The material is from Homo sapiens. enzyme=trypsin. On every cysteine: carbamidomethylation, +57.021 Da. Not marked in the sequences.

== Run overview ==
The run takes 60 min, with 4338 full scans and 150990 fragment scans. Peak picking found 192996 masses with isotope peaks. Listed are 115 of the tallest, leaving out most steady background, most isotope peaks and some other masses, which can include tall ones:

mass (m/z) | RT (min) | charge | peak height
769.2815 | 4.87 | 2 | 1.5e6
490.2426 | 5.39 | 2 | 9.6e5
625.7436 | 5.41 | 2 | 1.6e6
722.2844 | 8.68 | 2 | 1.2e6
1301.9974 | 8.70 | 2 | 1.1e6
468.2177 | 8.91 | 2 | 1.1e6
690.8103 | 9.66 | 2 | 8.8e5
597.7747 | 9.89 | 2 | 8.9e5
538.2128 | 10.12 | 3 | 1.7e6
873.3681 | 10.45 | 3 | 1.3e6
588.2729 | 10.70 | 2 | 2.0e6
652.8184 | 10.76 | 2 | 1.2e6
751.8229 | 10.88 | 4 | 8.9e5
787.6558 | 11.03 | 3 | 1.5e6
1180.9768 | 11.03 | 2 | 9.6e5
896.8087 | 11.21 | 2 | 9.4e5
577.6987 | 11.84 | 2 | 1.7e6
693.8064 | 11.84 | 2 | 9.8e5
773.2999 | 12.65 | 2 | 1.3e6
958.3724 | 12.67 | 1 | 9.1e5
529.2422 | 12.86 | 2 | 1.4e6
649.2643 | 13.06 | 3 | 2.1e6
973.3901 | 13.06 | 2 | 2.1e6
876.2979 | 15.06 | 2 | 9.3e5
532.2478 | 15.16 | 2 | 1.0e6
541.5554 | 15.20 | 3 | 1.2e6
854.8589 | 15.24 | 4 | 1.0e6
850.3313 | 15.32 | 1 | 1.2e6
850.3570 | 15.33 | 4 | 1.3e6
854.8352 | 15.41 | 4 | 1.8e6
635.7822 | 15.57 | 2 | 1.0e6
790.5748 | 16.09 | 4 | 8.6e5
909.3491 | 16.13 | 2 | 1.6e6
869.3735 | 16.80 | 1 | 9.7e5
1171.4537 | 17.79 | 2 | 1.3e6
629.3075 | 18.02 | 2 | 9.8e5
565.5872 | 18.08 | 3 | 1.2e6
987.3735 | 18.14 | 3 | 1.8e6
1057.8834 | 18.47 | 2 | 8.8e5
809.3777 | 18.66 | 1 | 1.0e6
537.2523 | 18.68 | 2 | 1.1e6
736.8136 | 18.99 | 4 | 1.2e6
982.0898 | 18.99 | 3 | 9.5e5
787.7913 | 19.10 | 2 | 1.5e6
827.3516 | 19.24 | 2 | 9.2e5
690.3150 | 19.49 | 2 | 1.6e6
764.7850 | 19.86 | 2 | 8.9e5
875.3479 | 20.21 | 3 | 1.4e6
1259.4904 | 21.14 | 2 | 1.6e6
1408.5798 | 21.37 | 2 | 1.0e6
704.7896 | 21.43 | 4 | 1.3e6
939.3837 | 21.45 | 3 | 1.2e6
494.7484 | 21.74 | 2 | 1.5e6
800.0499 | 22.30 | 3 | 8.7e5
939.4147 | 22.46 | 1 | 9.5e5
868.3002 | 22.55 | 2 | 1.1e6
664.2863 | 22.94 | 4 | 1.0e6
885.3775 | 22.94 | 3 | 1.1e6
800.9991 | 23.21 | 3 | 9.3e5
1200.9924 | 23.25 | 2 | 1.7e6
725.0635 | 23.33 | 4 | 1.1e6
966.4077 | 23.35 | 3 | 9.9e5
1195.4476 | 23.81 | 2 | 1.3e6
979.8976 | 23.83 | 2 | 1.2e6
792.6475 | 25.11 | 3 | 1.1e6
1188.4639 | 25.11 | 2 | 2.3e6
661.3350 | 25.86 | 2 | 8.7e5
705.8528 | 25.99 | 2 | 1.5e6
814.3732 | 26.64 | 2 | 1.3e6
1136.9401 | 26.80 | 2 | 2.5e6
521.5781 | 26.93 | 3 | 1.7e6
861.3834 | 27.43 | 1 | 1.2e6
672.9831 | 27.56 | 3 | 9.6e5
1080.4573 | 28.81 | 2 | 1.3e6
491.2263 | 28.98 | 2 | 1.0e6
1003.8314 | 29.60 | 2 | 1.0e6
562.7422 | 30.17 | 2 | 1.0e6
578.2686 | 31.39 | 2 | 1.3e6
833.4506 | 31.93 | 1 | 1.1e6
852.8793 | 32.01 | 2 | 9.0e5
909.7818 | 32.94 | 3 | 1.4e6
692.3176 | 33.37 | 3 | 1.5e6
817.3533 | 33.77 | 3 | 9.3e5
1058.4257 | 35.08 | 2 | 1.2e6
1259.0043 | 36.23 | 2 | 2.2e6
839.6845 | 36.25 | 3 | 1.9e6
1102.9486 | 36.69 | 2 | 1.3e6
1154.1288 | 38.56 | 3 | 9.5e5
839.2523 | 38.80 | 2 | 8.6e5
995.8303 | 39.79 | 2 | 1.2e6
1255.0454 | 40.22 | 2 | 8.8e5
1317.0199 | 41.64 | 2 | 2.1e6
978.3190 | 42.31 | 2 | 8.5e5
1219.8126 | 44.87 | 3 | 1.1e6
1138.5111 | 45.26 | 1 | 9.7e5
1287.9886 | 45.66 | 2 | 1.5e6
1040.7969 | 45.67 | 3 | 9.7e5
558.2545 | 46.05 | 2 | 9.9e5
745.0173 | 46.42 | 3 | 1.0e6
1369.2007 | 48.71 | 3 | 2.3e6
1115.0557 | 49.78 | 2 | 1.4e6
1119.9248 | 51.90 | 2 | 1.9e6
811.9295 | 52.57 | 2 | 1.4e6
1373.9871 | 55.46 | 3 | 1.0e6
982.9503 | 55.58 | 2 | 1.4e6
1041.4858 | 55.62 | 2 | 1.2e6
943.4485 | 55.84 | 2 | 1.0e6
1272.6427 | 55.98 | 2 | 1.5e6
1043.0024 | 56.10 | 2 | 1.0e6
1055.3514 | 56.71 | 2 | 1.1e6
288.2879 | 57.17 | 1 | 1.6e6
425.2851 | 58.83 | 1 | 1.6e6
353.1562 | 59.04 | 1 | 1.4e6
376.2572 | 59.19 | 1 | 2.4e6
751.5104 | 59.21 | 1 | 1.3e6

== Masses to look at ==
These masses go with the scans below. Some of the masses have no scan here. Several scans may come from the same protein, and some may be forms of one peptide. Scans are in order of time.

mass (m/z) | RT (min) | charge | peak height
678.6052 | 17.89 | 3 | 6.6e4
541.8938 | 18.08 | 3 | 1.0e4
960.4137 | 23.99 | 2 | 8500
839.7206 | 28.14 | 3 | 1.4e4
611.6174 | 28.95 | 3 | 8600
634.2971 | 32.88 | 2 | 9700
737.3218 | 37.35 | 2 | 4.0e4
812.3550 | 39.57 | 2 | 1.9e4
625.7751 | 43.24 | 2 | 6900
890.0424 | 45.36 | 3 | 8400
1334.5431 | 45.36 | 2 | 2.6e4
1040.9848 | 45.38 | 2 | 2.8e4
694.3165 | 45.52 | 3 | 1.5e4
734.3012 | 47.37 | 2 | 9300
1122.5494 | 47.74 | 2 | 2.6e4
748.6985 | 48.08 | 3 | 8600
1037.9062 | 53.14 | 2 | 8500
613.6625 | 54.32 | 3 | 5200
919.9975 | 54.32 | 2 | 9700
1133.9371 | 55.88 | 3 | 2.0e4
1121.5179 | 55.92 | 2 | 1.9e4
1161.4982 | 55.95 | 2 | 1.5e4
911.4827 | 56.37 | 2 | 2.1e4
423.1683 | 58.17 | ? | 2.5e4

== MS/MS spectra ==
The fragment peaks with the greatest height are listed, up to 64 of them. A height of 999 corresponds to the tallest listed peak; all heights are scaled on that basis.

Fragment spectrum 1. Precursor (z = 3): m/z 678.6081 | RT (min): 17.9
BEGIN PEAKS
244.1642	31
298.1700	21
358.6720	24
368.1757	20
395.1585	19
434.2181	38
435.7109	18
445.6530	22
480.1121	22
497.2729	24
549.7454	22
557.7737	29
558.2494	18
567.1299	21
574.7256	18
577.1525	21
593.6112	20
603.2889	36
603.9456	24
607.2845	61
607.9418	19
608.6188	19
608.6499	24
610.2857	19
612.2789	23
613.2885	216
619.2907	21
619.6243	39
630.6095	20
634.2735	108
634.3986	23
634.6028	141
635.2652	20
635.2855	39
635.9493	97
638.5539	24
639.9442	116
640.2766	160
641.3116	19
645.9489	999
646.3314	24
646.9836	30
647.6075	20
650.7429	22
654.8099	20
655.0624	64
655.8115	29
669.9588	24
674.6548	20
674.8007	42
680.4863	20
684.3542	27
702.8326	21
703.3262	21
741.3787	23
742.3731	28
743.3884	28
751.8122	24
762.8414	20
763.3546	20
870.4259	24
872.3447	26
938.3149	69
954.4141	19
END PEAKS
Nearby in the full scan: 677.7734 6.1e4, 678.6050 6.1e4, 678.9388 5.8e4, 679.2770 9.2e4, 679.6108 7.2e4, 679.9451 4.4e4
Sequences that fit:
1. S(ph)SRS(ph)VEDDKEGHLVCR (weak, 50%)
2. SS(ph)RS(ph)VEDDKEGHLVCR (very weak, 30%)
3. S(ph)S(ph)RSVEDDKEGHLVCR (very weak, 5%)
What each peak is for the leading candidate:
434.2181 → y3
684.3542 → y5
741.3787 → y6
870.4259 → y7
435.7109 → y7²⁺
763.3546 → y13-H3PO4²⁺
938.3149 → b8-H3PO4
751.8122 → b13-H3PO4²⁺
645.9489 → prec-H3PO4³⁺

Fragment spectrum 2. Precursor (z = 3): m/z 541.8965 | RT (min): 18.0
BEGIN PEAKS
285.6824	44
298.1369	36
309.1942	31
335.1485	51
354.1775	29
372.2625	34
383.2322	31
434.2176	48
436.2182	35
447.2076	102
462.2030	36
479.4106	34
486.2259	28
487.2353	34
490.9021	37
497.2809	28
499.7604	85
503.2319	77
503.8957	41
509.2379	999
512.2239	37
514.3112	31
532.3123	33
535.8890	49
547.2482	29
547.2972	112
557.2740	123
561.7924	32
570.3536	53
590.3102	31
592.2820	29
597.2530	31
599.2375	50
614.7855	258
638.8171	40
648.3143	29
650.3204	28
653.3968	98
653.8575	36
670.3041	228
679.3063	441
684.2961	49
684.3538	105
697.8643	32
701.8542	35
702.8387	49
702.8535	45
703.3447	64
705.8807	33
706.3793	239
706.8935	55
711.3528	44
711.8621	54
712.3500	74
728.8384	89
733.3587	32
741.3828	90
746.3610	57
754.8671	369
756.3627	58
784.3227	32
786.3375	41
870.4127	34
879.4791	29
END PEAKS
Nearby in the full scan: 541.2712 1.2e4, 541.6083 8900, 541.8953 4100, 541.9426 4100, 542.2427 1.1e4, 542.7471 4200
Sequences that fit:
1. S(ph)VEDDKEGHLVCR (very strong, 99%)
What each peak is:
335.1485 → y2
434.2176 → y3
547.2972 → y4
684.3538 → y5
741.3828 → y6
870.4127 → y7
499.7604 → y8²⁺
557.2740 → y9²⁺
614.7855 → y10²⁺
679.3063 → y11²⁺
728.8384 → y12²⁺
486.2259 → y12³⁺
670.3041 → y11-H2O²⁺
298.1369 → b3-H3PO4
509.2379 → prec-H3PO4³⁺
535.8890 → prec-H2O³⁺

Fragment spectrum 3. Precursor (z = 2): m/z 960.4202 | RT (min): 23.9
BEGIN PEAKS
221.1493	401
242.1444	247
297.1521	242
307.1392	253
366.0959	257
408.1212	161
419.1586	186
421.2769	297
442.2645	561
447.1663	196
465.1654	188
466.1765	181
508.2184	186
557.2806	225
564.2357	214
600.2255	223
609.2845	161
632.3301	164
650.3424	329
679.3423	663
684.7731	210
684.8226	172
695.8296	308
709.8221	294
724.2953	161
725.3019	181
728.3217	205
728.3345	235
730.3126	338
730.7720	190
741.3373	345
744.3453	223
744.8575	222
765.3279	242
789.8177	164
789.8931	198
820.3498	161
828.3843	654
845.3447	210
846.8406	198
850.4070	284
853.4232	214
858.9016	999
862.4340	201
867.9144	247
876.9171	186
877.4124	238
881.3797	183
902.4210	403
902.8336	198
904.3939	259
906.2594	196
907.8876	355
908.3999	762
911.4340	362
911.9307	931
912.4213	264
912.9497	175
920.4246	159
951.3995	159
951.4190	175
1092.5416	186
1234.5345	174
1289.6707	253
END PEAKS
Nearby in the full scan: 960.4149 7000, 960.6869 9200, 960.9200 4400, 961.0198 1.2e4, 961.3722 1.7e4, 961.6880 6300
Sequences that fit:
1. S(ph)PTVS(ph)PVPSHNQSPPTK (moderate, 70%)
2. S(ph)PTVSPVPSHNQS(ph)PPTK (very weak, 15%)
What each peak is for the leading candidate:
442.2645 → y4
1092.5416 → y10
728.3345 → y13²⁺
828.3843 → y15²⁺
876.9171 → y16²⁺
679.3423 → y13-H3PO4²⁺
867.9144 → y16-H2O²⁺
447.1663 → b4-H2O
730.3126 → b7-H3PO4
730.7720 → b13-H2O²⁺
911.4340 → prec-H3PO4²⁺
951.4190 → prec-H2O²⁺
877.4124 → y16²⁺ M+1

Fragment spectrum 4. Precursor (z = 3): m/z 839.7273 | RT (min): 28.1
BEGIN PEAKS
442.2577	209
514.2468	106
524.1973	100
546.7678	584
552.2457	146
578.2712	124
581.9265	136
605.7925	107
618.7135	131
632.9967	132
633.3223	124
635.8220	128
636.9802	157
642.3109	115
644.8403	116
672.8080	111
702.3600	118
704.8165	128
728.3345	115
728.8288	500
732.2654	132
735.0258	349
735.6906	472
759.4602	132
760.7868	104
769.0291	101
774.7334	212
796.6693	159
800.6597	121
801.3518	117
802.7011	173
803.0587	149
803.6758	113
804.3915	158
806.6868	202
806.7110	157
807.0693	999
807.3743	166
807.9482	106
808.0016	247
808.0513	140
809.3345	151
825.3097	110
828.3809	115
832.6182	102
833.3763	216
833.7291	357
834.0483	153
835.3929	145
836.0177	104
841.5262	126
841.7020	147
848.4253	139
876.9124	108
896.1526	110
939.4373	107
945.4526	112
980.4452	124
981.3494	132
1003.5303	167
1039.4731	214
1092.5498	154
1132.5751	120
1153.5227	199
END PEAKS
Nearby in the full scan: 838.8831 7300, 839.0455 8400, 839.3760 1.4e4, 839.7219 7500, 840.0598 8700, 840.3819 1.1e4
Sequences that fit:
1. TLTGPKS(ph)PTVS(ph)PVPSHNQSPPTK (weak, 45%)
2. T(ph)LTGPKSPTVS(ph)PVPSHNQSPPTK (very weak, 30%)
3. TLT(ph)GPKSPTVS(ph)PVPSHNQSPPTK (very weak, 10%)
What each peak is for the leading candidate:
442.2577 → y4
1092.5498 → y10
546.7678 → y10²⁺
644.8403 → y12²⁺
728.3345 → y13²⁺
828.3809 → y15²⁺
876.9124 → y16²⁺
635.8220 → y12-H2O²⁺
945.4526 → b9-H2O
704.8165 → b13-NH3²⁺
807.0693 → prec-H3PO4³⁺
833.7291 → prec-H2O³⁺
834.0483 → prec-NH3³⁺

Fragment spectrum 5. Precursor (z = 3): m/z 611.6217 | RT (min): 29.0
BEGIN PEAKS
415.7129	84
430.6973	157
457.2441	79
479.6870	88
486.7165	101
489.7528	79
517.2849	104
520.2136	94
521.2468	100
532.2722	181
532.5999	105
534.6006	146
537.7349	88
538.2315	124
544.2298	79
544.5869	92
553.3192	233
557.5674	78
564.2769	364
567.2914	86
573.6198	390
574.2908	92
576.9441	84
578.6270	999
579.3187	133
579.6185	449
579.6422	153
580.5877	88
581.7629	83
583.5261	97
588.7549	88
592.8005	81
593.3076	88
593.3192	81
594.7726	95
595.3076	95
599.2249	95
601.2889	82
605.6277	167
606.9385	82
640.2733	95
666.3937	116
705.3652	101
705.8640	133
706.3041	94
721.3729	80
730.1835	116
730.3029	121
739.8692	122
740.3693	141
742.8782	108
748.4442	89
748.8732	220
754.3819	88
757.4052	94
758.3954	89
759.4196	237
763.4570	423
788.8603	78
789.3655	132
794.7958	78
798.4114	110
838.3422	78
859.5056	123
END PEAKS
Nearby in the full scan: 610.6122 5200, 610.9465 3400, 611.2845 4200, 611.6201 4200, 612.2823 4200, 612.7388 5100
Sequences that fit:
1. KQS(ph)LGEDHVILEEQK (weak, 50%)
2. PASM(ox)EEKDSLPNNKEK (very weak, 5%)
What each peak is for the leading candidate:
759.4196 → y6
705.3652 → y12²⁺
788.8603 → y13²⁺
838.3422 → b7
537.7349 → b9²⁺
739.8692 → y13-H3PO4²⁺
520.2136 → b4-NH3
740.3693 → b7-H3PO4
479.6870 → b8-NH3²⁺
605.6277 → prec-H2O³⁺
705.8640 → y12²⁺ M+1
789.3655 → y13²⁺ M+1

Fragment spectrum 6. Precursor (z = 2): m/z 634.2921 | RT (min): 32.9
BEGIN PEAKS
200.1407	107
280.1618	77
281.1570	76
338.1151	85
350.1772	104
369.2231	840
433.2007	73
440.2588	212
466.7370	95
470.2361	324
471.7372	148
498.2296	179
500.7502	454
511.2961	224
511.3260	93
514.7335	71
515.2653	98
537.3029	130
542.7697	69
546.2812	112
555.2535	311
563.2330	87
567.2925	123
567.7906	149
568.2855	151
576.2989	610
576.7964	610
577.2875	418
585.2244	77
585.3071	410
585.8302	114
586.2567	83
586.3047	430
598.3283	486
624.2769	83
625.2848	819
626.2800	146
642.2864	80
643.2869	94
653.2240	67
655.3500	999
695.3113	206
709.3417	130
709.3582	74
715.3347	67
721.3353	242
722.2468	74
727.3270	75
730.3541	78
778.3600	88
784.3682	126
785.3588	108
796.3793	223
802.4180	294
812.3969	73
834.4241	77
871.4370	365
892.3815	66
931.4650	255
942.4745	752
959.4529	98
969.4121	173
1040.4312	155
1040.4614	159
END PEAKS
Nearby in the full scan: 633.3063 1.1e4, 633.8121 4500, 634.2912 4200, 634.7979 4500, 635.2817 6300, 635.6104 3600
Sequences that fit:
1. QVAS(ph)FGSAAPPR (very strong, 99%)
What each peak is:
369.2231 → y3
440.2588 → y4
511.2961 → y5
598.3283 → y6
655.3500 → y7
802.4180 → y8
969.4121 → y9
1040.4614 → y10
871.4370 → y9-H3PO4
942.4745 → y10-H3PO4
471.7372 → y10-H3PO4²⁺
281.1570 → b3-H2O
653.2240 → b6-NH3
730.3541 → b8-H3PO4
200.1407 → a2
585.3071 → prec-H3PO4²⁺
625.2848 → prec-H2O²⁺

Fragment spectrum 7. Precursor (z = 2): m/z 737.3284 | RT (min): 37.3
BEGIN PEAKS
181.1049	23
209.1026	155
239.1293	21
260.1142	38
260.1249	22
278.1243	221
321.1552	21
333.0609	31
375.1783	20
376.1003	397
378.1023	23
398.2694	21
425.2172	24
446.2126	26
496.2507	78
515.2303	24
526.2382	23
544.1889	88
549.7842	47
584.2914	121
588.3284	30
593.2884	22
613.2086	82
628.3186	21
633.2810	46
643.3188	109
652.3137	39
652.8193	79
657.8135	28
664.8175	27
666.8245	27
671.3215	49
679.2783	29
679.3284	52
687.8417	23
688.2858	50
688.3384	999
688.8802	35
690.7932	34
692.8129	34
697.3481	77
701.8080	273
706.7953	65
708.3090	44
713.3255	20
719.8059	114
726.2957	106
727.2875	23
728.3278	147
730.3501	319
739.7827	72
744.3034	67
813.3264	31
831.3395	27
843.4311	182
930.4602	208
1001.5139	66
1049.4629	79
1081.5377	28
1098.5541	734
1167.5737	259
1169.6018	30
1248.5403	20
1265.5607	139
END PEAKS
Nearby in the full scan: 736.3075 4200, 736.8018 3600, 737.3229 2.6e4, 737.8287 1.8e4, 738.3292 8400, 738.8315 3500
Sequences that fit:
1. AHS(ph)PASLSFASYR (very strong, 99%)
What each peak is:
425.2172 → y3
496.2507 → y4
643.3188 → y5
730.3501 → y6
843.4311 → y7
930.4602 → y8
1001.5139 → y9
1098.5541 → y10
549.7842 → y10²⁺
1265.5607 → y11
633.2810 → y11²⁺
701.8080 → y12²⁺
209.1026 → b2
376.1003 → b3
544.1889 → b5
744.3034 → b7
831.3395 → b8
321.1552 → y2-NH3
713.3255 → y6-NH3
1081.5377 → y10-NH3
1167.5737 → y11-H3PO4
1248.5403 → y11-NH3
584.2914 → y11-H3PO4²⁺
652.8193 → y12-H3PO4²⁺
692.8129 → y12-H2O²⁺
278.1243 → b3-H3PO4
375.1783 → b4-H3PO4
446.2126 → b5-H3PO4
613.2086 → b6-H2O
726.2957 → b7-H2O
813.3264 → b8-H2O
181.1049 → a2
688.3384 → prec-H3PO4²⁺
728.3278 → prec-H2O²⁺

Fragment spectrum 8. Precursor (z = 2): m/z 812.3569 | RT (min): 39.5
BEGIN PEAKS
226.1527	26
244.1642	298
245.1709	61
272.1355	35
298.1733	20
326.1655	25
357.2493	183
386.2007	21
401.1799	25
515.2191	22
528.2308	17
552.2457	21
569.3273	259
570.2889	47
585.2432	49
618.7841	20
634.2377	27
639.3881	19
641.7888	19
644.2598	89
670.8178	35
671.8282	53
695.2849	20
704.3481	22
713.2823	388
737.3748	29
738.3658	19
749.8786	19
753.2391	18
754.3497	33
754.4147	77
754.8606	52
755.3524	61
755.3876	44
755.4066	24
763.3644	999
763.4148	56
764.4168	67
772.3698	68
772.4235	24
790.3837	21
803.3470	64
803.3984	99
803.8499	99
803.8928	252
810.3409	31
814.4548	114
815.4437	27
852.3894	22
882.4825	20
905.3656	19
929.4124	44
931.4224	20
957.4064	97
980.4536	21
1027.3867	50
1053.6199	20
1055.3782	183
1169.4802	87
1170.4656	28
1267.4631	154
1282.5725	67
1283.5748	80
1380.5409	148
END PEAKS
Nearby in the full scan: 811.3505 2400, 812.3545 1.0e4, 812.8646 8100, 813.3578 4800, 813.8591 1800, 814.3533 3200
Sequences that fit:
1. RDENES(ph)PFPDIPK (very strong, 99%)
What each peak is:
244.1642 → y2
357.2493 → y3
569.3273 → y5
980.4536 → y8
272.1355 → b2
401.1799 → b3
515.2191 → b4
644.2598 → b5
1055.3782 → b8
1267.4631 → b10
634.2377 → b10²⁺
1380.5409 → b11
226.1527 → y2-H2O
882.4825 → y8-H3PO4
713.2823 → b6-H3PO4
810.3409 → b7-H3PO4
957.4064 → b8-H3PO4
1169.4802 → b10-H3PO4
585.2432 → b10-H3PO4²⁺
1282.5725 → b11-H3PO4
641.7888 → b11-H3PO4²⁺
1027.3867 → a8
763.3644 → prec-H3PO4²⁺
803.3470 → prec-H2O²⁺
803.8499 → prec-NH3²⁺
570.2889 → int. PFPDI
1283.5748 → b11-H3PO4 M+1

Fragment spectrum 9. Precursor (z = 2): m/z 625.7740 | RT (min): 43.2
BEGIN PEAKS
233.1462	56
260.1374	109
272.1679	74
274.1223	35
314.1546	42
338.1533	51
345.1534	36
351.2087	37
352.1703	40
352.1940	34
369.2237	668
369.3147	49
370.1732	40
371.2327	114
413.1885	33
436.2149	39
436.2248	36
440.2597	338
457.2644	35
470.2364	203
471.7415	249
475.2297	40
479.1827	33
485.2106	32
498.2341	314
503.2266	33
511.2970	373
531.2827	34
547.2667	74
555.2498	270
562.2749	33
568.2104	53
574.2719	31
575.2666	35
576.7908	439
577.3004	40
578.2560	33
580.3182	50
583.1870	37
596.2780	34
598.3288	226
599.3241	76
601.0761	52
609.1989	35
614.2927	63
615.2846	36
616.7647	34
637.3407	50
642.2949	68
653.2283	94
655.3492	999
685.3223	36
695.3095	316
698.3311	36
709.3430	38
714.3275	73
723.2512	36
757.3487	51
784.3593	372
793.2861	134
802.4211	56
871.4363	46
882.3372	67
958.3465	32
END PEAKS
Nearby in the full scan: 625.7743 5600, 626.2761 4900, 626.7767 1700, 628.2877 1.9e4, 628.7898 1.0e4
Compared with scan 6, the neutral mass is about 17.04 Da lighter. The peaks in common include that scan's y3, y4, y5, y6, y7 and y8.
Sequences that fit:
1. (pyro)-QVAS(ph)FGSAAPPR (very strong, 99%)
What each peak is:
272.1679 → y2
369.2237 → y3
440.2597 → y4
511.2970 → y5
598.3288 → y6
655.3492 → y7
802.4211 → y8
485.2106 → y9²⁺
653.2283 → b6
882.3372 → b9
352.1940 → y3-NH3
580.3182 → y6-H2O
637.3407 → y7-H2O
871.4363 → y9-H3PO4
436.2248 → y9-H3PO4²⁺
471.7415 → y10-H3PO4²⁺
498.2341 → b5-H3PO4
555.2498 → b6-H3PO4
793.2861 → b8-H2O
784.3593 → b9-H3PO4
576.7908 → prec-H3PO4²⁺

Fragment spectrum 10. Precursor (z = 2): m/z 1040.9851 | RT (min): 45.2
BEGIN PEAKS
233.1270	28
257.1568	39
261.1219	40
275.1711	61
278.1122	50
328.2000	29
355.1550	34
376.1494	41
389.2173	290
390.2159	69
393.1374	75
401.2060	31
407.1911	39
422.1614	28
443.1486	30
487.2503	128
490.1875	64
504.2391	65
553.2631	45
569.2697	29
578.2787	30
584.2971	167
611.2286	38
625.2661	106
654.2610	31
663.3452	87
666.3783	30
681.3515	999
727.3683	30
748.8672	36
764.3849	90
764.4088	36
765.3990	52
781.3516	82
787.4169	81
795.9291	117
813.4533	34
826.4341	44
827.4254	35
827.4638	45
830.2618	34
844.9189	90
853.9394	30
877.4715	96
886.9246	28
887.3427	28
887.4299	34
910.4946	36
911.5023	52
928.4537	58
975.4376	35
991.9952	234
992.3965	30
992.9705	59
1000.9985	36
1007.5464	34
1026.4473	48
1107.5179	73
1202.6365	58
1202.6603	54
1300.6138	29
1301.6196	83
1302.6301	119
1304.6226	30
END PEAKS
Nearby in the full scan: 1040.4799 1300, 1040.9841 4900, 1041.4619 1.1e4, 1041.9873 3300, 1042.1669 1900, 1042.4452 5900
Sequences that fit:
1. NYDPYKPLDIT(ph)PPPDQK (very strong, 99%)
What each peak is:
275.1711 → y2
487.2503 → y4
584.2971 → y5
681.3515 → y6
975.4376 → y8
1300.6138 → y11
844.9189 → y14²⁺
278.1122 → b2
393.1374 → b3
490.1875 → b4
781.3516 → b6
663.3452 → y6-H2O
764.3849 → y7-H3PO4
877.4715 → y8-H3PO4
1202.6365 → y11-H3PO4
795.9291 → y14-H3PO4²⁺
1302.6301 → b11-H3PO4
748.8672 → b13-H3PO4²⁺
991.9952 → prec-H3PO4²⁺
233.1270 → int. PY-CO
261.1219 → int. PY
376.1494 → int. YDP
389.2173 → int. PYK
407.1911 → int. PPPD
504.2391 → int. DPYK

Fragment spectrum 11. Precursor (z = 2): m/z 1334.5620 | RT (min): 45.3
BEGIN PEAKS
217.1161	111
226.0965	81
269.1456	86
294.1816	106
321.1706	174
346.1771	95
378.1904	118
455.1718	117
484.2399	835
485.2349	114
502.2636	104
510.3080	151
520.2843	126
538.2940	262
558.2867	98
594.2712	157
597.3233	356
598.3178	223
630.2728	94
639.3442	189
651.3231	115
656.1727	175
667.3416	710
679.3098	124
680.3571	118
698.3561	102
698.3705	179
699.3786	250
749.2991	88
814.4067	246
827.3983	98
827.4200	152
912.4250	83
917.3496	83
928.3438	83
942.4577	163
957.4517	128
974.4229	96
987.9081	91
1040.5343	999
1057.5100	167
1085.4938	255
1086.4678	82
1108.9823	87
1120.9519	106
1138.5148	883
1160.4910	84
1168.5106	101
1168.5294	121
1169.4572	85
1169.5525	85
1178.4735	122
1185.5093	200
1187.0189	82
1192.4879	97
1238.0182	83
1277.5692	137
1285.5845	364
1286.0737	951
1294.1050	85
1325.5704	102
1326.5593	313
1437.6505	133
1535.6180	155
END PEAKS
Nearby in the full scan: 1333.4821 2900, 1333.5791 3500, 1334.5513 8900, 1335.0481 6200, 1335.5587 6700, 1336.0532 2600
Sequences that fit:
1. SLLSHEFQDETDT(ph)EEETLYSSK (strong, 85%)
2. SLLSHEFQDET(ph)DTEEETLYSSK (very weak, 15%)
What each peak is for the leading candidate:
321.1706 → y3
484.2399 → y4
597.3233 → y5
698.3705 → y6
827.4200 → y7
1085.4938 → y9
538.2940 → b5
667.3416 → b6
814.4067 → b7
942.4577 → b8
1057.5100 → b9
217.1161 → y2-NH3
680.3571 → y6-H2O
1169.4572 → y19-NH3²⁺
1185.5093 → y20-H3PO4²⁺
520.2843 → b5-H2O
1168.5294 → b10-H2O
639.3442 → a6
1285.5845 → prec-H3PO4²⁺
1325.5704 → prec-H2O²⁺

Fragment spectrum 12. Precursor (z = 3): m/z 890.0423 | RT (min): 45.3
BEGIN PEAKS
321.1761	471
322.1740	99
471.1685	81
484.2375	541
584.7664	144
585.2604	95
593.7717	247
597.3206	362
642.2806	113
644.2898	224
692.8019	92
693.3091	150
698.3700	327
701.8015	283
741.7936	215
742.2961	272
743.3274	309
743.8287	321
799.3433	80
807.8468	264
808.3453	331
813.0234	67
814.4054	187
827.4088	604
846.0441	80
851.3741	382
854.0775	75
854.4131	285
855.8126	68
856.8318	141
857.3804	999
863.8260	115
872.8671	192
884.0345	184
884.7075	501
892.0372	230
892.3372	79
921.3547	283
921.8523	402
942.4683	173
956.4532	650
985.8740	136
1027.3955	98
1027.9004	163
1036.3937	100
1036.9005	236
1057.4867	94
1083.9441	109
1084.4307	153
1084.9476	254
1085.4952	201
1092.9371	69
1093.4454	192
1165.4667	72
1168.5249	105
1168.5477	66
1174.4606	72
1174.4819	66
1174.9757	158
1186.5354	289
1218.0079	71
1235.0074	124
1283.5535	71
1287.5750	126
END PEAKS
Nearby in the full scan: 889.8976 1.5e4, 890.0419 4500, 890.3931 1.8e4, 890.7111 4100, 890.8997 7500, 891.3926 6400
The same neutral mass as scan 11, in a different charge state and at about the same time. Recurring here: scan 11's b8, b9, y3, y4, y5, y6, y7 and y9.
Sequences that fit:
1. SLLSHEFQDETDT(ph)EEETLYSSK (very strong, 99%)
What each peak is:
321.1761 → y3
484.2375 → y4
597.3206 → y5
698.3700 → y6
827.4088 → y7
956.4532 → y8
1085.4952 → y9
741.7936 → y12²⁺
863.8260 → y14²⁺
814.4054 → b7
942.4683 → b8
1057.4867 → b9
1186.5354 → b10
593.7717 → b10²⁺
1287.5750 → b11
644.2898 → b11²⁺
701.8015 → b12²⁺
856.8318 → b14²⁺
921.3547 → b15²⁺
985.8740 → b16²⁺
1036.3937 → b17²⁺
1092.9371 → b18²⁺
1174.4819 → b19²⁺
1283.5535 → y11-H3PO4
642.2806 → y11-H3PO4²⁺
1168.5249 → b10-H2O
584.7664 → b10-H2O²⁺
585.2604 → b10-NH3²⁺
692.8019 → b12-H2O²⁺
743.3274 → b13-H3PO4²⁺
807.8468 → b14-H3PO4²⁺
1027.3955 → b17-H2O²⁺
1027.9004 → b17-NH3²⁺
1083.9441 → b18-H2O²⁺
1084.4307 → b18-NH3²⁺
1165.4667 → b19-H2O²⁺
857.3804 → prec-H3PO4³⁺
884.0345 → prec-H2O³⁺
693.3091 → b12-H2O²⁺ M+1
742.2961 → y12²⁺ M+1
743.8287 → b13-H3PO4²⁺ M+1
808.3453 → b14-H3PO4²⁺ M+1
921.8523 → b15²⁺ M+1
1036.9005 → b17²⁺ M+1
1174.9757 → b19²⁺ M+1

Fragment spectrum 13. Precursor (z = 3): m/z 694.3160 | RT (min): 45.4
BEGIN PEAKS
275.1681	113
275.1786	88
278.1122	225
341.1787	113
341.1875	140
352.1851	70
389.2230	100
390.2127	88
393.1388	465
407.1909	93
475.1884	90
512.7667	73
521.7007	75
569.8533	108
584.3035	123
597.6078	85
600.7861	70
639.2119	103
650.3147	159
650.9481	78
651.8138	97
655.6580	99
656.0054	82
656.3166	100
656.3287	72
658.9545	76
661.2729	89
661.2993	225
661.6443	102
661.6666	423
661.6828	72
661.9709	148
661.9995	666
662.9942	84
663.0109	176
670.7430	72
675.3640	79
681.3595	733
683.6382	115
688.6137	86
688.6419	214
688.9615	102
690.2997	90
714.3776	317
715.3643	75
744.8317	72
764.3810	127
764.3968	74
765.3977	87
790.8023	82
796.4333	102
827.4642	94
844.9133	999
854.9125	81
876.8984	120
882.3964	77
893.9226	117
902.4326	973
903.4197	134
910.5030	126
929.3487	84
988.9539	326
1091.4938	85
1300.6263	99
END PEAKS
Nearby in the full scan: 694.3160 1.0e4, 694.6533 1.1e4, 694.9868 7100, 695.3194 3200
Same neutral mass as scan 10, at another charge and at about the same time. The peaks in common include that scan's b2, b3, y2, y5, y6, y11 and y14²⁺.
Sequences that fit:
1. NYDPYKPLDIT(ph)PPPDQK (moderate, 80%)
2. NYDPY(ph)KPLDITPPPDQK (very weak, 5%)
What each peak is for the leading candidate:
275.1681 → y2
584.3035 → y5
681.3595 → y6
341.1787 → y6²⁺
1300.6263 → y11
844.9133 → y14²⁺
902.4326 → y15²⁺
278.1122 → b2
393.1388 → b3
764.3968 → y7-H3PO4
893.9226 → y15-NH3²⁺
651.8138 → b11-H3PO4²⁺
854.9125 → b15-H3PO4²⁺
661.6666 → prec-H3PO4³⁺
688.6419 → prec-NH3³⁺
407.1909 → int. PPPD
714.3776 → int. PYKPLD
661.9995 → prec-H3PO4³⁺ M+1

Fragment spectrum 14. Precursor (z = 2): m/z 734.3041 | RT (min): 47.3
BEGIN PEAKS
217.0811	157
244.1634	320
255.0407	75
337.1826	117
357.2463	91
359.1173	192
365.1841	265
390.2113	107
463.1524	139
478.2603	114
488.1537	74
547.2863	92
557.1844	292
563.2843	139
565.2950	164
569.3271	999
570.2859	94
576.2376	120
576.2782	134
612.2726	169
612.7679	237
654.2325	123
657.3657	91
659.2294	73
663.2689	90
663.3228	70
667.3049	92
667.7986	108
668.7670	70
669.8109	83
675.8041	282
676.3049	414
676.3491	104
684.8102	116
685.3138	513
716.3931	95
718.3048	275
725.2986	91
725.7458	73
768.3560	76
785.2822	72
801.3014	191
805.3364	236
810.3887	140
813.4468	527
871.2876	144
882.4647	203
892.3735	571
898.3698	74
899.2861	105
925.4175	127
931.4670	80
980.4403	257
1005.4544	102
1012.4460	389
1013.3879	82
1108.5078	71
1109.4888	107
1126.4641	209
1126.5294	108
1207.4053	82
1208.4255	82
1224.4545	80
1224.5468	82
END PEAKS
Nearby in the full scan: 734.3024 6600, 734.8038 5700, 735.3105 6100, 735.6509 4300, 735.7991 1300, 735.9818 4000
Against scan 8, this peptide measures about 156.11 Da lighter. Shared peaks include scan 8's y2, y3, y5 and y8. Moved by the same mass: that scan's b4 to 359.1173 (b3 here), b5 to 488.1537 (b4 here), b8 to 899.2861 (b7 here), b11 to 1224.4545 (b10 here).
Sequences that fit:
1. DENES(ph)PFPDIPK (very strong, 99%)
What each peak is:
244.1634 → y2
357.2463 → y3
569.3271 → y5
716.3931 → y6
813.4468 → y7
980.4403 → y8
1109.4888 → y9
612.2726 → y10²⁺
359.1173 → b3
488.1537 → b4
899.2861 → b7
1224.4545 → b10
882.4647 → y8-H3PO4
563.2843 → y10-H3PO4²⁺
557.1844 → b5-H3PO4
654.2325 → b6-H3PO4
801.3014 → b7-H3PO4
898.3698 → b8-H3PO4
1013.3879 → b9-H3PO4
1126.4641 → b10-H3PO4
1207.4053 → b10-NH3
217.0811 → a2
871.2876 → a7
685.3138 → prec-H3PO4²⁺
725.2986 → prec-H2O²⁺
570.2859 → int. PFPDI

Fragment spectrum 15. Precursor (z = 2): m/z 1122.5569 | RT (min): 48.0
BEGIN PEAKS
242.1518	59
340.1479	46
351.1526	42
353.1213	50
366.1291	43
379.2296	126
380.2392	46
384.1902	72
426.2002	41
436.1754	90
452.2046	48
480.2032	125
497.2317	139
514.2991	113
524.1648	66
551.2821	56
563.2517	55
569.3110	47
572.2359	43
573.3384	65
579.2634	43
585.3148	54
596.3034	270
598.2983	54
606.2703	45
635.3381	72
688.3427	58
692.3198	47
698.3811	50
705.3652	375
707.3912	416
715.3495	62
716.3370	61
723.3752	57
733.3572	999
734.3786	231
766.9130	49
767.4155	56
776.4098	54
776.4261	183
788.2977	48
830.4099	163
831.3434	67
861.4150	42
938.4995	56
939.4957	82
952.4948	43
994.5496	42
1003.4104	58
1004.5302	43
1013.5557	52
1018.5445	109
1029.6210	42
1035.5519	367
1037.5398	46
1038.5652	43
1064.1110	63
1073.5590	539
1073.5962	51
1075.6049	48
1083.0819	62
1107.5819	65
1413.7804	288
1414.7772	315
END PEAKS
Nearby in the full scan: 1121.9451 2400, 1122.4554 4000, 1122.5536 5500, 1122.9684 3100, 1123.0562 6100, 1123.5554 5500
Sequences that fit:
1. AS(ph)LENVHPPIAPPPTEIPER (strong, 90%)
What each peak is:
514.2991 → y4
938.4995 → y8
1035.5519 → y9
1413.7804 → y13
707.3912 → y13²⁺
831.3434 → b7
384.1902 → y3-NH3
766.9130 → y14-H2O²⁺
767.4155 → y14-NH3²⁺
596.3034 → b6-H3PO4
573.3384 → int. PPIAPP
635.3381 → int. PPPTEI
1414.7772 → y13 M+1

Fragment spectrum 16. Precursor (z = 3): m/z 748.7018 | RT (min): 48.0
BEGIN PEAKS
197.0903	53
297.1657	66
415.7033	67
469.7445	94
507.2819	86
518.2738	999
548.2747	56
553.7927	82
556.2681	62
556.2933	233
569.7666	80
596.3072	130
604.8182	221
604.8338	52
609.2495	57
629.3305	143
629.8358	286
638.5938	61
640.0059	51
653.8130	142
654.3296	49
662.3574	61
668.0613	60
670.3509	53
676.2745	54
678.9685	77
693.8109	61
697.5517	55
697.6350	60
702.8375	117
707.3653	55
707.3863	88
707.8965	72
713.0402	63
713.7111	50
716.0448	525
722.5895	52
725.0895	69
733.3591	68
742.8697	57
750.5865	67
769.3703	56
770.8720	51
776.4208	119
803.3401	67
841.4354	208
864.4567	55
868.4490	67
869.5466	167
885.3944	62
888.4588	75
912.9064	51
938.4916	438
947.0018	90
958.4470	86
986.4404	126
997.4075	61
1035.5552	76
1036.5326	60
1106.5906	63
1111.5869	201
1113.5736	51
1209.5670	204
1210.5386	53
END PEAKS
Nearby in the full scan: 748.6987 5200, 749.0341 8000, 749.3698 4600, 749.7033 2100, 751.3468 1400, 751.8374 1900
The same neutral mass as scan 15, in a different charge state and at about the same time. Recurring here: scan 15's y8, y9 and y13²⁺.
Sequences that fit:
1. AS(ph)LENVHPPIAPPPTEIPER (strong, 90%)
What each peak is:
841.4354 → y7
938.4916 → y8
469.7445 → y8²⁺
1035.5552 → y9
518.2738 → y9²⁺
1106.5906 → y10
553.7927 → y10²⁺
707.3863 → y13²⁺
947.0018 → y17²⁺
569.7666 → b10²⁺
1209.5670 → b11
653.8130 → b12²⁺
596.3072 → b6-H3PO4
676.2745 → b6-H2O
733.3591 → b7-H3PO4
415.7033 → b8-H3PO4²⁺
1111.5869 → b11-H3PO4
556.2933 → b11-H3PO4²⁺
604.8182 → b12-H3PO4²⁺
716.0448 → prec-H3PO4³⁺

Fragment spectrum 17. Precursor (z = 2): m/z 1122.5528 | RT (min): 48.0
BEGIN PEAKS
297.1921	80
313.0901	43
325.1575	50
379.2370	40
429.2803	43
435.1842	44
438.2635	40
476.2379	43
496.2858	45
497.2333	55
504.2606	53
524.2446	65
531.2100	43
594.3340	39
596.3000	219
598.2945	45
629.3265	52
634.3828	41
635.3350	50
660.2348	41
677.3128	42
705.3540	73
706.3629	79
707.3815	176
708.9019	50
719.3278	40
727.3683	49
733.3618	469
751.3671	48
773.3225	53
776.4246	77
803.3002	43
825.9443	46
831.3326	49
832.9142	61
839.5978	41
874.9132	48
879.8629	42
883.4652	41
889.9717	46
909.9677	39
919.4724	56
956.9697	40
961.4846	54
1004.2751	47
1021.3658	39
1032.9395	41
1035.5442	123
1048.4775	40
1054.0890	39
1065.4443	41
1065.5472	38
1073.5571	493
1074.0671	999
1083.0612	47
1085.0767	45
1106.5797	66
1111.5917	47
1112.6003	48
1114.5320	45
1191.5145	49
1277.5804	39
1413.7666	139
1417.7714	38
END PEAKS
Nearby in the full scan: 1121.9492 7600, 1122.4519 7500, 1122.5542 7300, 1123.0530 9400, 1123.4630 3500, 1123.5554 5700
The same neutral mass as scan 16, in a different charge state and at about the same time. Recurring here: that scan's y9, y10 and y13²⁺.
Sequences that fit:
1. AS(ph)LENVHPPIAPPPTEIPER (strong, 90%)
What each peak is:
1035.5442 → y9
1106.5797 → y10
1413.7666 → y13
707.3815 → y13²⁺
831.3326 → b7
496.2858 → y4-H2O
727.3683 → y6-NH3
497.2333 → b5-H3PO4
596.3000 → b6-H3PO4
733.3618 → b7-H3PO4
1111.5917 → b11-H3PO4
1073.5571 → prec-H3PO4²⁺
635.3350 → int. PPPTEI
1074.0671 → prec-H3PO4²⁺ M+1
1112.6003 → b11-H3PO4 M+1

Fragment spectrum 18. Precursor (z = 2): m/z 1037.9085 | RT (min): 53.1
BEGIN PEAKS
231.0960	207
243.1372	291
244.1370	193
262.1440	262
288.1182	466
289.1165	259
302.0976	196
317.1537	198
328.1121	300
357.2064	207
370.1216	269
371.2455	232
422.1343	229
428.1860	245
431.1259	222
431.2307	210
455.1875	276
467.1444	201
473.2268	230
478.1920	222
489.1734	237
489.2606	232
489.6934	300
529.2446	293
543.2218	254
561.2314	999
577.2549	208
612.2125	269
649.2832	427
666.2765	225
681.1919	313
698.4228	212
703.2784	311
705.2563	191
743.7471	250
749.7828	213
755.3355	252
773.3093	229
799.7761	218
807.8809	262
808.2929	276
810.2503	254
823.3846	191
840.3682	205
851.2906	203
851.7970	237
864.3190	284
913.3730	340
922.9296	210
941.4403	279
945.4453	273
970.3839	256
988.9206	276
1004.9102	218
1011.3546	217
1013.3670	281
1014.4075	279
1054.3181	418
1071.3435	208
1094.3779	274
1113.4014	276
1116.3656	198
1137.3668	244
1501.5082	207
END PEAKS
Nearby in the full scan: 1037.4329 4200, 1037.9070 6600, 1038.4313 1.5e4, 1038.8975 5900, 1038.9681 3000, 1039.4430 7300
Sequences that fit:
1. TEGLCPDS(ph)ATEEEDTVEL (moderate, 75%)
2. TEGLCPDSATEEEDT(ph)VEL (very weak, 5%)
What each peak is for the leading candidate:
231.0960 → b2
288.1182 → b3
561.2314 → b5
773.3093 → b7
543.2218 → b5-H2O
913.3730 → b9-H3PO4
1014.4075 → b10-H3PO4
1094.3779 → b10-H2O
988.9206 → prec-H3PO4²⁺

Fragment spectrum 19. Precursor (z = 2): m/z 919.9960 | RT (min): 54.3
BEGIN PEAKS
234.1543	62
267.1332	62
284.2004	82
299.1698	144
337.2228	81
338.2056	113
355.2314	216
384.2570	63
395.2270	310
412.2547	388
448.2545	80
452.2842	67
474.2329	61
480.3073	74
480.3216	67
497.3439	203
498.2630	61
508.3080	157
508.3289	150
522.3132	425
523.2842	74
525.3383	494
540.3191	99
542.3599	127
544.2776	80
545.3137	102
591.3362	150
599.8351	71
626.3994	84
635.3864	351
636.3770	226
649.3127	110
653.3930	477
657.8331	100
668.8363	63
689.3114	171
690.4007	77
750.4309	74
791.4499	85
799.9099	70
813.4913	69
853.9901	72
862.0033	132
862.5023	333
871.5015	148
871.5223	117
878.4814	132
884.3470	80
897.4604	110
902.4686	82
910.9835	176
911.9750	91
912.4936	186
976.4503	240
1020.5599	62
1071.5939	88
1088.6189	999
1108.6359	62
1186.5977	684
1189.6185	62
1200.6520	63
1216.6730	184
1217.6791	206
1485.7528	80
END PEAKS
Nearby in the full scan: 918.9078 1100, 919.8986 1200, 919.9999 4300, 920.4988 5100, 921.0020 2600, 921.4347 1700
Sequences that fit:
1. QLLGLQPISTVS(ph)PLHR (very strong, 99%)
What each peak is:
522.3132 → y4
689.3114 → y5
976.4503 → y8
1186.5977 → y10
657.8331 → y11²⁺
355.2314 → b3
412.2547 → b4
525.3383 → b5
653.3930 → b6
591.3362 → y5-H3PO4
690.4007 → y6-H3PO4
791.4499 → y7-H3PO4
878.4814 → y8-H3PO4
1088.6189 → y10-H3PO4
1216.6730 → y11-H3PO4
649.3127 → y11-NH3²⁺
750.4309 → y14-H3PO4²⁺
337.2228 → b3-H2O
338.2056 → b3-NH3
395.2270 → b4-NH3
508.3080 → b5-NH3
635.3864 → b6-H2O
636.3770 → b6-NH3
384.2570 → a4
497.3439 → a5
910.9835 → prec-H2O²⁺
299.1698 → int. GLQ
452.2842 → int. LQPI
1217.6791 → y11-H3PO4 M+1

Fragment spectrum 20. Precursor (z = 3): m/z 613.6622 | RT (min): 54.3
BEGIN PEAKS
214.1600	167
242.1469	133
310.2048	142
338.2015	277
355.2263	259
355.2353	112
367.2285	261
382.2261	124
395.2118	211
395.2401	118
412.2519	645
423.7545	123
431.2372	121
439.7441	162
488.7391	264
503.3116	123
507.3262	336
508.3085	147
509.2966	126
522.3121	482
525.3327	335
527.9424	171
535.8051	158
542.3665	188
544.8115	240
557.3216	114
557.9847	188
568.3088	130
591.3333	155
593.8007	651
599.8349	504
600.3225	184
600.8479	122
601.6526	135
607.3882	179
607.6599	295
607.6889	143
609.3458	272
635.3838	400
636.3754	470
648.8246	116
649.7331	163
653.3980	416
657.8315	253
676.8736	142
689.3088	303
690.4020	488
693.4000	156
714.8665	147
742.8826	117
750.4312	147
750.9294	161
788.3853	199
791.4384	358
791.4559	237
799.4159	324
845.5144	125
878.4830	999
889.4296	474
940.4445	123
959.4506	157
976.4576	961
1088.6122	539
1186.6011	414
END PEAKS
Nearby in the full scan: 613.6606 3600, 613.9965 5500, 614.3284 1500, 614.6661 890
Same neutral mass as scan 19, in a different charge state and at about the same time. Recurring here: that scan's b4, b5, b6, y4, y5, y8, y10 and y11²⁺.
Sequences that fit:
1. QLLGLQPISTVS(ph)PLHR (very strong, 99%)
What each peak is:
522.3121 → y4
689.3088 → y5
788.3853 → y6
889.4296 → y7
976.4576 → y8
488.7391 → y8²⁺
1186.6011 → y10
593.8007 → y10²⁺
657.8315 → y11²⁺
742.8826 → y13²⁺
799.4159 → y14²⁺
242.1469 → b2
355.2353 → b3
412.2519 → b4
525.3327 → b5
653.3980 → b6
591.3333 → y5-H3PO4
690.4020 → y6-H3PO4
791.4559 → y7-H3PO4
878.4830 → y8-H3PO4
959.4506 → y8-NH3
439.7441 → y8-H3PO4²⁺
1088.6122 → y10-H3PO4
544.8115 → y10-H3PO4²⁺
648.8246 → y11-H2O²⁺
750.4312 → y14-H3PO4²⁺
338.2015 → b3-NH3
507.3262 → b5-H2O
508.3085 → b5-NH3
635.3838 → b6-H2O
636.3754 → b6-NH3
845.5144 → b8-H2O
607.6599 → prec-H2O³⁺
750.9294 → y14-H3PO4²⁺ M+1

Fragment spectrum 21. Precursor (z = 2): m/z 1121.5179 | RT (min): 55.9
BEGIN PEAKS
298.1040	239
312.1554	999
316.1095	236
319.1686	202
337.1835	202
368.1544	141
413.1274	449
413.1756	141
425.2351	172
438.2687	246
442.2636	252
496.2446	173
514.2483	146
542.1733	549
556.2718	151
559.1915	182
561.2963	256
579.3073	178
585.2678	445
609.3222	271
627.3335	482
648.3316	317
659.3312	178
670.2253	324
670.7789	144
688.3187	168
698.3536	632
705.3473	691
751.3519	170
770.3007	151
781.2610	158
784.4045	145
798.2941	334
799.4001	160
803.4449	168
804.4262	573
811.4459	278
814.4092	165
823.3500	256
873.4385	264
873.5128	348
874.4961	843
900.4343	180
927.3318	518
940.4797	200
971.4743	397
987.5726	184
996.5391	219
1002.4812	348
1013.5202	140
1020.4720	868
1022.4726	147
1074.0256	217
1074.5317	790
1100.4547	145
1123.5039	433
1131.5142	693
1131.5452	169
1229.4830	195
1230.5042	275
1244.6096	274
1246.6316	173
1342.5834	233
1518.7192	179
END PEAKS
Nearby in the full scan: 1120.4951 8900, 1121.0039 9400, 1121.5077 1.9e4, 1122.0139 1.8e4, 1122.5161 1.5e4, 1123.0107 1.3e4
Sequences that fit:
1. TTPVDLCLLEES(ph)VGSLEGSR (very strong, 99%)
What each peak is:
319.1686 → y3
561.2963 → y5
648.3316 → y6
705.3473 → y7
804.4262 → y8
1100.4547 → y10
1229.4830 → y11
1342.5834 → y12
1020.4720 → y18²⁺
514.2483 → b5
627.3335 → b6
900.4343 → b8
1013.5202 → b9
688.3187 → y7-NH3
873.4385 → y9-H3PO4
1002.4812 → y10-H3PO4
1131.5142 → y11-H3PO4
1244.6096 → y12-H3PO4
971.4743 → y18-H3PO4²⁺
496.2446 → b5-H2O
609.3222 → b6-H2O
312.1554 → int. PVD
425.2351 → int. PVDL
585.2678 → int. PVDLC
698.3536 → int. PVDLCL

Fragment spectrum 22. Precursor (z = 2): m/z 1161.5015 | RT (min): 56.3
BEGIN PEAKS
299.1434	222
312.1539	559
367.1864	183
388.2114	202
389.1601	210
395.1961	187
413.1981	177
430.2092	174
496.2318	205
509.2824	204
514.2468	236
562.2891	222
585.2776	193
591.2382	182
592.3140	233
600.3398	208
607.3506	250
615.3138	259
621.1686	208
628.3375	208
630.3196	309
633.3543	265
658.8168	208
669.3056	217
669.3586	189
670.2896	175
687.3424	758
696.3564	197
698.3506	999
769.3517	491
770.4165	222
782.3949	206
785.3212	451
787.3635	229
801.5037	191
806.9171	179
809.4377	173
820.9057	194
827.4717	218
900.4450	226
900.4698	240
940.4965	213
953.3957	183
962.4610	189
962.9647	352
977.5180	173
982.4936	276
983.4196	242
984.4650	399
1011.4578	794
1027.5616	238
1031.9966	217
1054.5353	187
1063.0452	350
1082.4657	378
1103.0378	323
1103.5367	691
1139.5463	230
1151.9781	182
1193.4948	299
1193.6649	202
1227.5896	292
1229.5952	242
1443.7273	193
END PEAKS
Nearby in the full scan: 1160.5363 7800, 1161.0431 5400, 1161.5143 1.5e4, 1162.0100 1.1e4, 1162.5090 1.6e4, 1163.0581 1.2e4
Against scan 21, this peptide measures about 79.97 Da heavier. Shared peaks include that scan's b5 and b8. Shifted by that mass: scan 21's y7 to 785.3212.
Sequences that fit:
1. TTPVDLCLLEES(ph)VGSLEGS(ph)R (strong, 85%)
What each peak is:
785.3212 → y7
514.2468 → b5
787.3635 → b7
900.4450 → b8
430.2092 → y4-H3PO4
630.3196 → y6-H3PO4
687.3424 → y7-H3PO4
953.3957 → y9-H3PO4
1082.4657 → y10-H3PO4
1011.4578 → y18-H3PO4²⁺
496.2318 → b5-H2O
769.3517 → b7-H2O
312.1539 → int. PVD
698.3506 → int. PVDLCL

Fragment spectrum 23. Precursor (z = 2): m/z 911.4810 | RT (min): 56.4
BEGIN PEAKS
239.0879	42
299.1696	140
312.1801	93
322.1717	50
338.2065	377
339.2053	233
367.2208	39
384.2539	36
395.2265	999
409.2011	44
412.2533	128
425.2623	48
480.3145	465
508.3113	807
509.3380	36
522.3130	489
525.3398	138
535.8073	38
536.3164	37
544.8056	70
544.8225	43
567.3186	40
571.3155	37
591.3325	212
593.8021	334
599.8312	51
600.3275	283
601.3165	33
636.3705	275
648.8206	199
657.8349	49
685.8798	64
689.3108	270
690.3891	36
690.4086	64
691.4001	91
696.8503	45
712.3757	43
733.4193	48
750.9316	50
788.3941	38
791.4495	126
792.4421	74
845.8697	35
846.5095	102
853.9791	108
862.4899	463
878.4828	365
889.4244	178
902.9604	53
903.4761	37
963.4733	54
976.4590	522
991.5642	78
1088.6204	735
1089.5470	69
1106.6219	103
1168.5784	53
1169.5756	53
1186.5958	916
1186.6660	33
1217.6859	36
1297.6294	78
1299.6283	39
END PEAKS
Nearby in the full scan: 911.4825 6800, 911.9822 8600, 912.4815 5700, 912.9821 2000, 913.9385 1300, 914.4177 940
Relative to scan 20, this peptide measures about 17.02 Da lighter. Shared peaks include that scan's y4, y5, y6, y7, y8, y10, y10²⁺ and y11²⁺. Moved by the same mass: scan 20's b4 to 395.2265, b5 to 508.3113, b6 to 636.3705.
Sequences that fit:
1. (pyro)-QLLGLQPISTVS(ph)PLHR (very strong, 99%)
What each peak is:
312.1801 → y2
425.2623 → y3
522.3130 → y4
689.3108 → y5
788.3941 → y6
889.4244 → y7
976.4590 → y8
1089.5470 → y9
1186.5958 → y10
593.8021 → y10²⁺
657.8349 → y11²⁺
338.2065 → b3
395.2265 → b4
508.3113 → b5
636.3705 → b6
733.4193 → b7
846.5095 → b8
591.3325 → y5-H3PO4
690.4086 → y6-H3PO4
791.4495 → y7-H3PO4
878.4828 → y8-H3PO4
991.5642 → y9-H3PO4
1088.6204 → y10-H3PO4
1168.5784 → y10-H2O
1169.5756 → y10-NH3
544.8225 → y10-H3PO4²⁺
1297.6294 → y11-NH3
648.8206 → y11-H2O²⁺
480.3145 → a5
862.4899 → prec-H3PO4²⁺
902.9604 → prec-NH3²⁺
299.1696 → int. GLQ
412.2533 → int. LGLQ

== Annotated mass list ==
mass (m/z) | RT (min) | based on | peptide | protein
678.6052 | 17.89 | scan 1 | S(ph)SRS(ph)VEDDKEGHLVCR (site uncertain) | CLK3
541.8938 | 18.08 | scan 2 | S(ph)VEDDKEGHLVCR | CLK3
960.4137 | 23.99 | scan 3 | S(ph)PTVS(ph)PVPSHNQSPPTK (site uncertain) | CEP120
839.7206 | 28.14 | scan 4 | TLTGPKS(ph)PTVS(ph)PVPSHNQSPPTK (site uncertain) | CEP120
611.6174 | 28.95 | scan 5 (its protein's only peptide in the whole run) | KQS(ph)LGEDHVILEEQK (uncertain) | RC3H2, if the peptide is right (rests on one peptide)
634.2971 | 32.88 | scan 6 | QVAS(ph)FGSAAPPR | PARP4
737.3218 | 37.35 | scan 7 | AHS(ph)PASLSFASYR | PARP4
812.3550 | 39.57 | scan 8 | RDENES(ph)PFPDIPK | PARP4
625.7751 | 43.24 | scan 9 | (pyro)-QVAS(ph)FGSAAPPR | PARP4
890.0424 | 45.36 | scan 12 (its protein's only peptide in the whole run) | SLLSHEFQDETDT(ph)EEETLYSSK | CPD (rests on one peptide)
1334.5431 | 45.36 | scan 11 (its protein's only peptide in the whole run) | SLLSHEFQDETDT(ph)EEETLYSSK (site uncertain) | CPD (rests on one peptide)
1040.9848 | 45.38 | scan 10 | NYDPYKPLDIT(ph)PPPDQK | PARP4
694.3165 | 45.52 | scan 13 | NYDPYKPLDIT(ph)PPPDQK (site uncertain) | PARP4
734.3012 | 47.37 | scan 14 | DENES(ph)PFPDIPK | PARP4
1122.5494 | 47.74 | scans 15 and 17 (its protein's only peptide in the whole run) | AS(ph)LENVHPPIAPPPTEIPER | CBLL1 (rests on one peptide)
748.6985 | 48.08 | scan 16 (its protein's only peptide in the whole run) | AS(ph)LENVHPPIAPPPTEIPER | CBLL1 (rests on one peptide)
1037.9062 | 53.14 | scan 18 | TEGLCPDS(ph)ATEEEDTVEL (uncertain) | PARP4, if the peptide is right
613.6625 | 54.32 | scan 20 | QLLGLQPISTVS(ph)PLHR | PARP4
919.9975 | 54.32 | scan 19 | QLLGLQPISTVS(ph)PLHR | PARP4
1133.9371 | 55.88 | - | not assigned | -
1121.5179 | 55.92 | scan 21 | TTPVDLCLLEES(ph)VGSLEGSR | PARP4
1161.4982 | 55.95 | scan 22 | TTPVDLCLLEES(ph)VGSLEGS(ph)R | PARP4
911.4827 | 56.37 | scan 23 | (pyro)-QLLGLQPISTVS(ph)PLHR | PARP4
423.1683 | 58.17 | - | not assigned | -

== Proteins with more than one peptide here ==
- Scans 1 and 2: 2 peptides of Dual specificity protein kinase CLK3 (CLK3, P49761). These scans cover residues 132-147 of its 490 residues.
- Scans 3 and 4: 2 peptides of Centrosomal protein of 120 kDa (CEP120, Q8N960). These scans cover residues 374-396 of its 986 residues.
- Scans 6, 7, 8, 9, 10, 13, 14, 19, 20, 21, 22 and 23: 7 peptides of Protein mono-ADP-ribosyltransferase PARP4 (PARP4, Q9UKK3). These scans cover residues 91-107, 1181-1193, 1333-1357, 1493-1512 and 1702-1717 of its 1724 residues. Scan 18 may belong here too.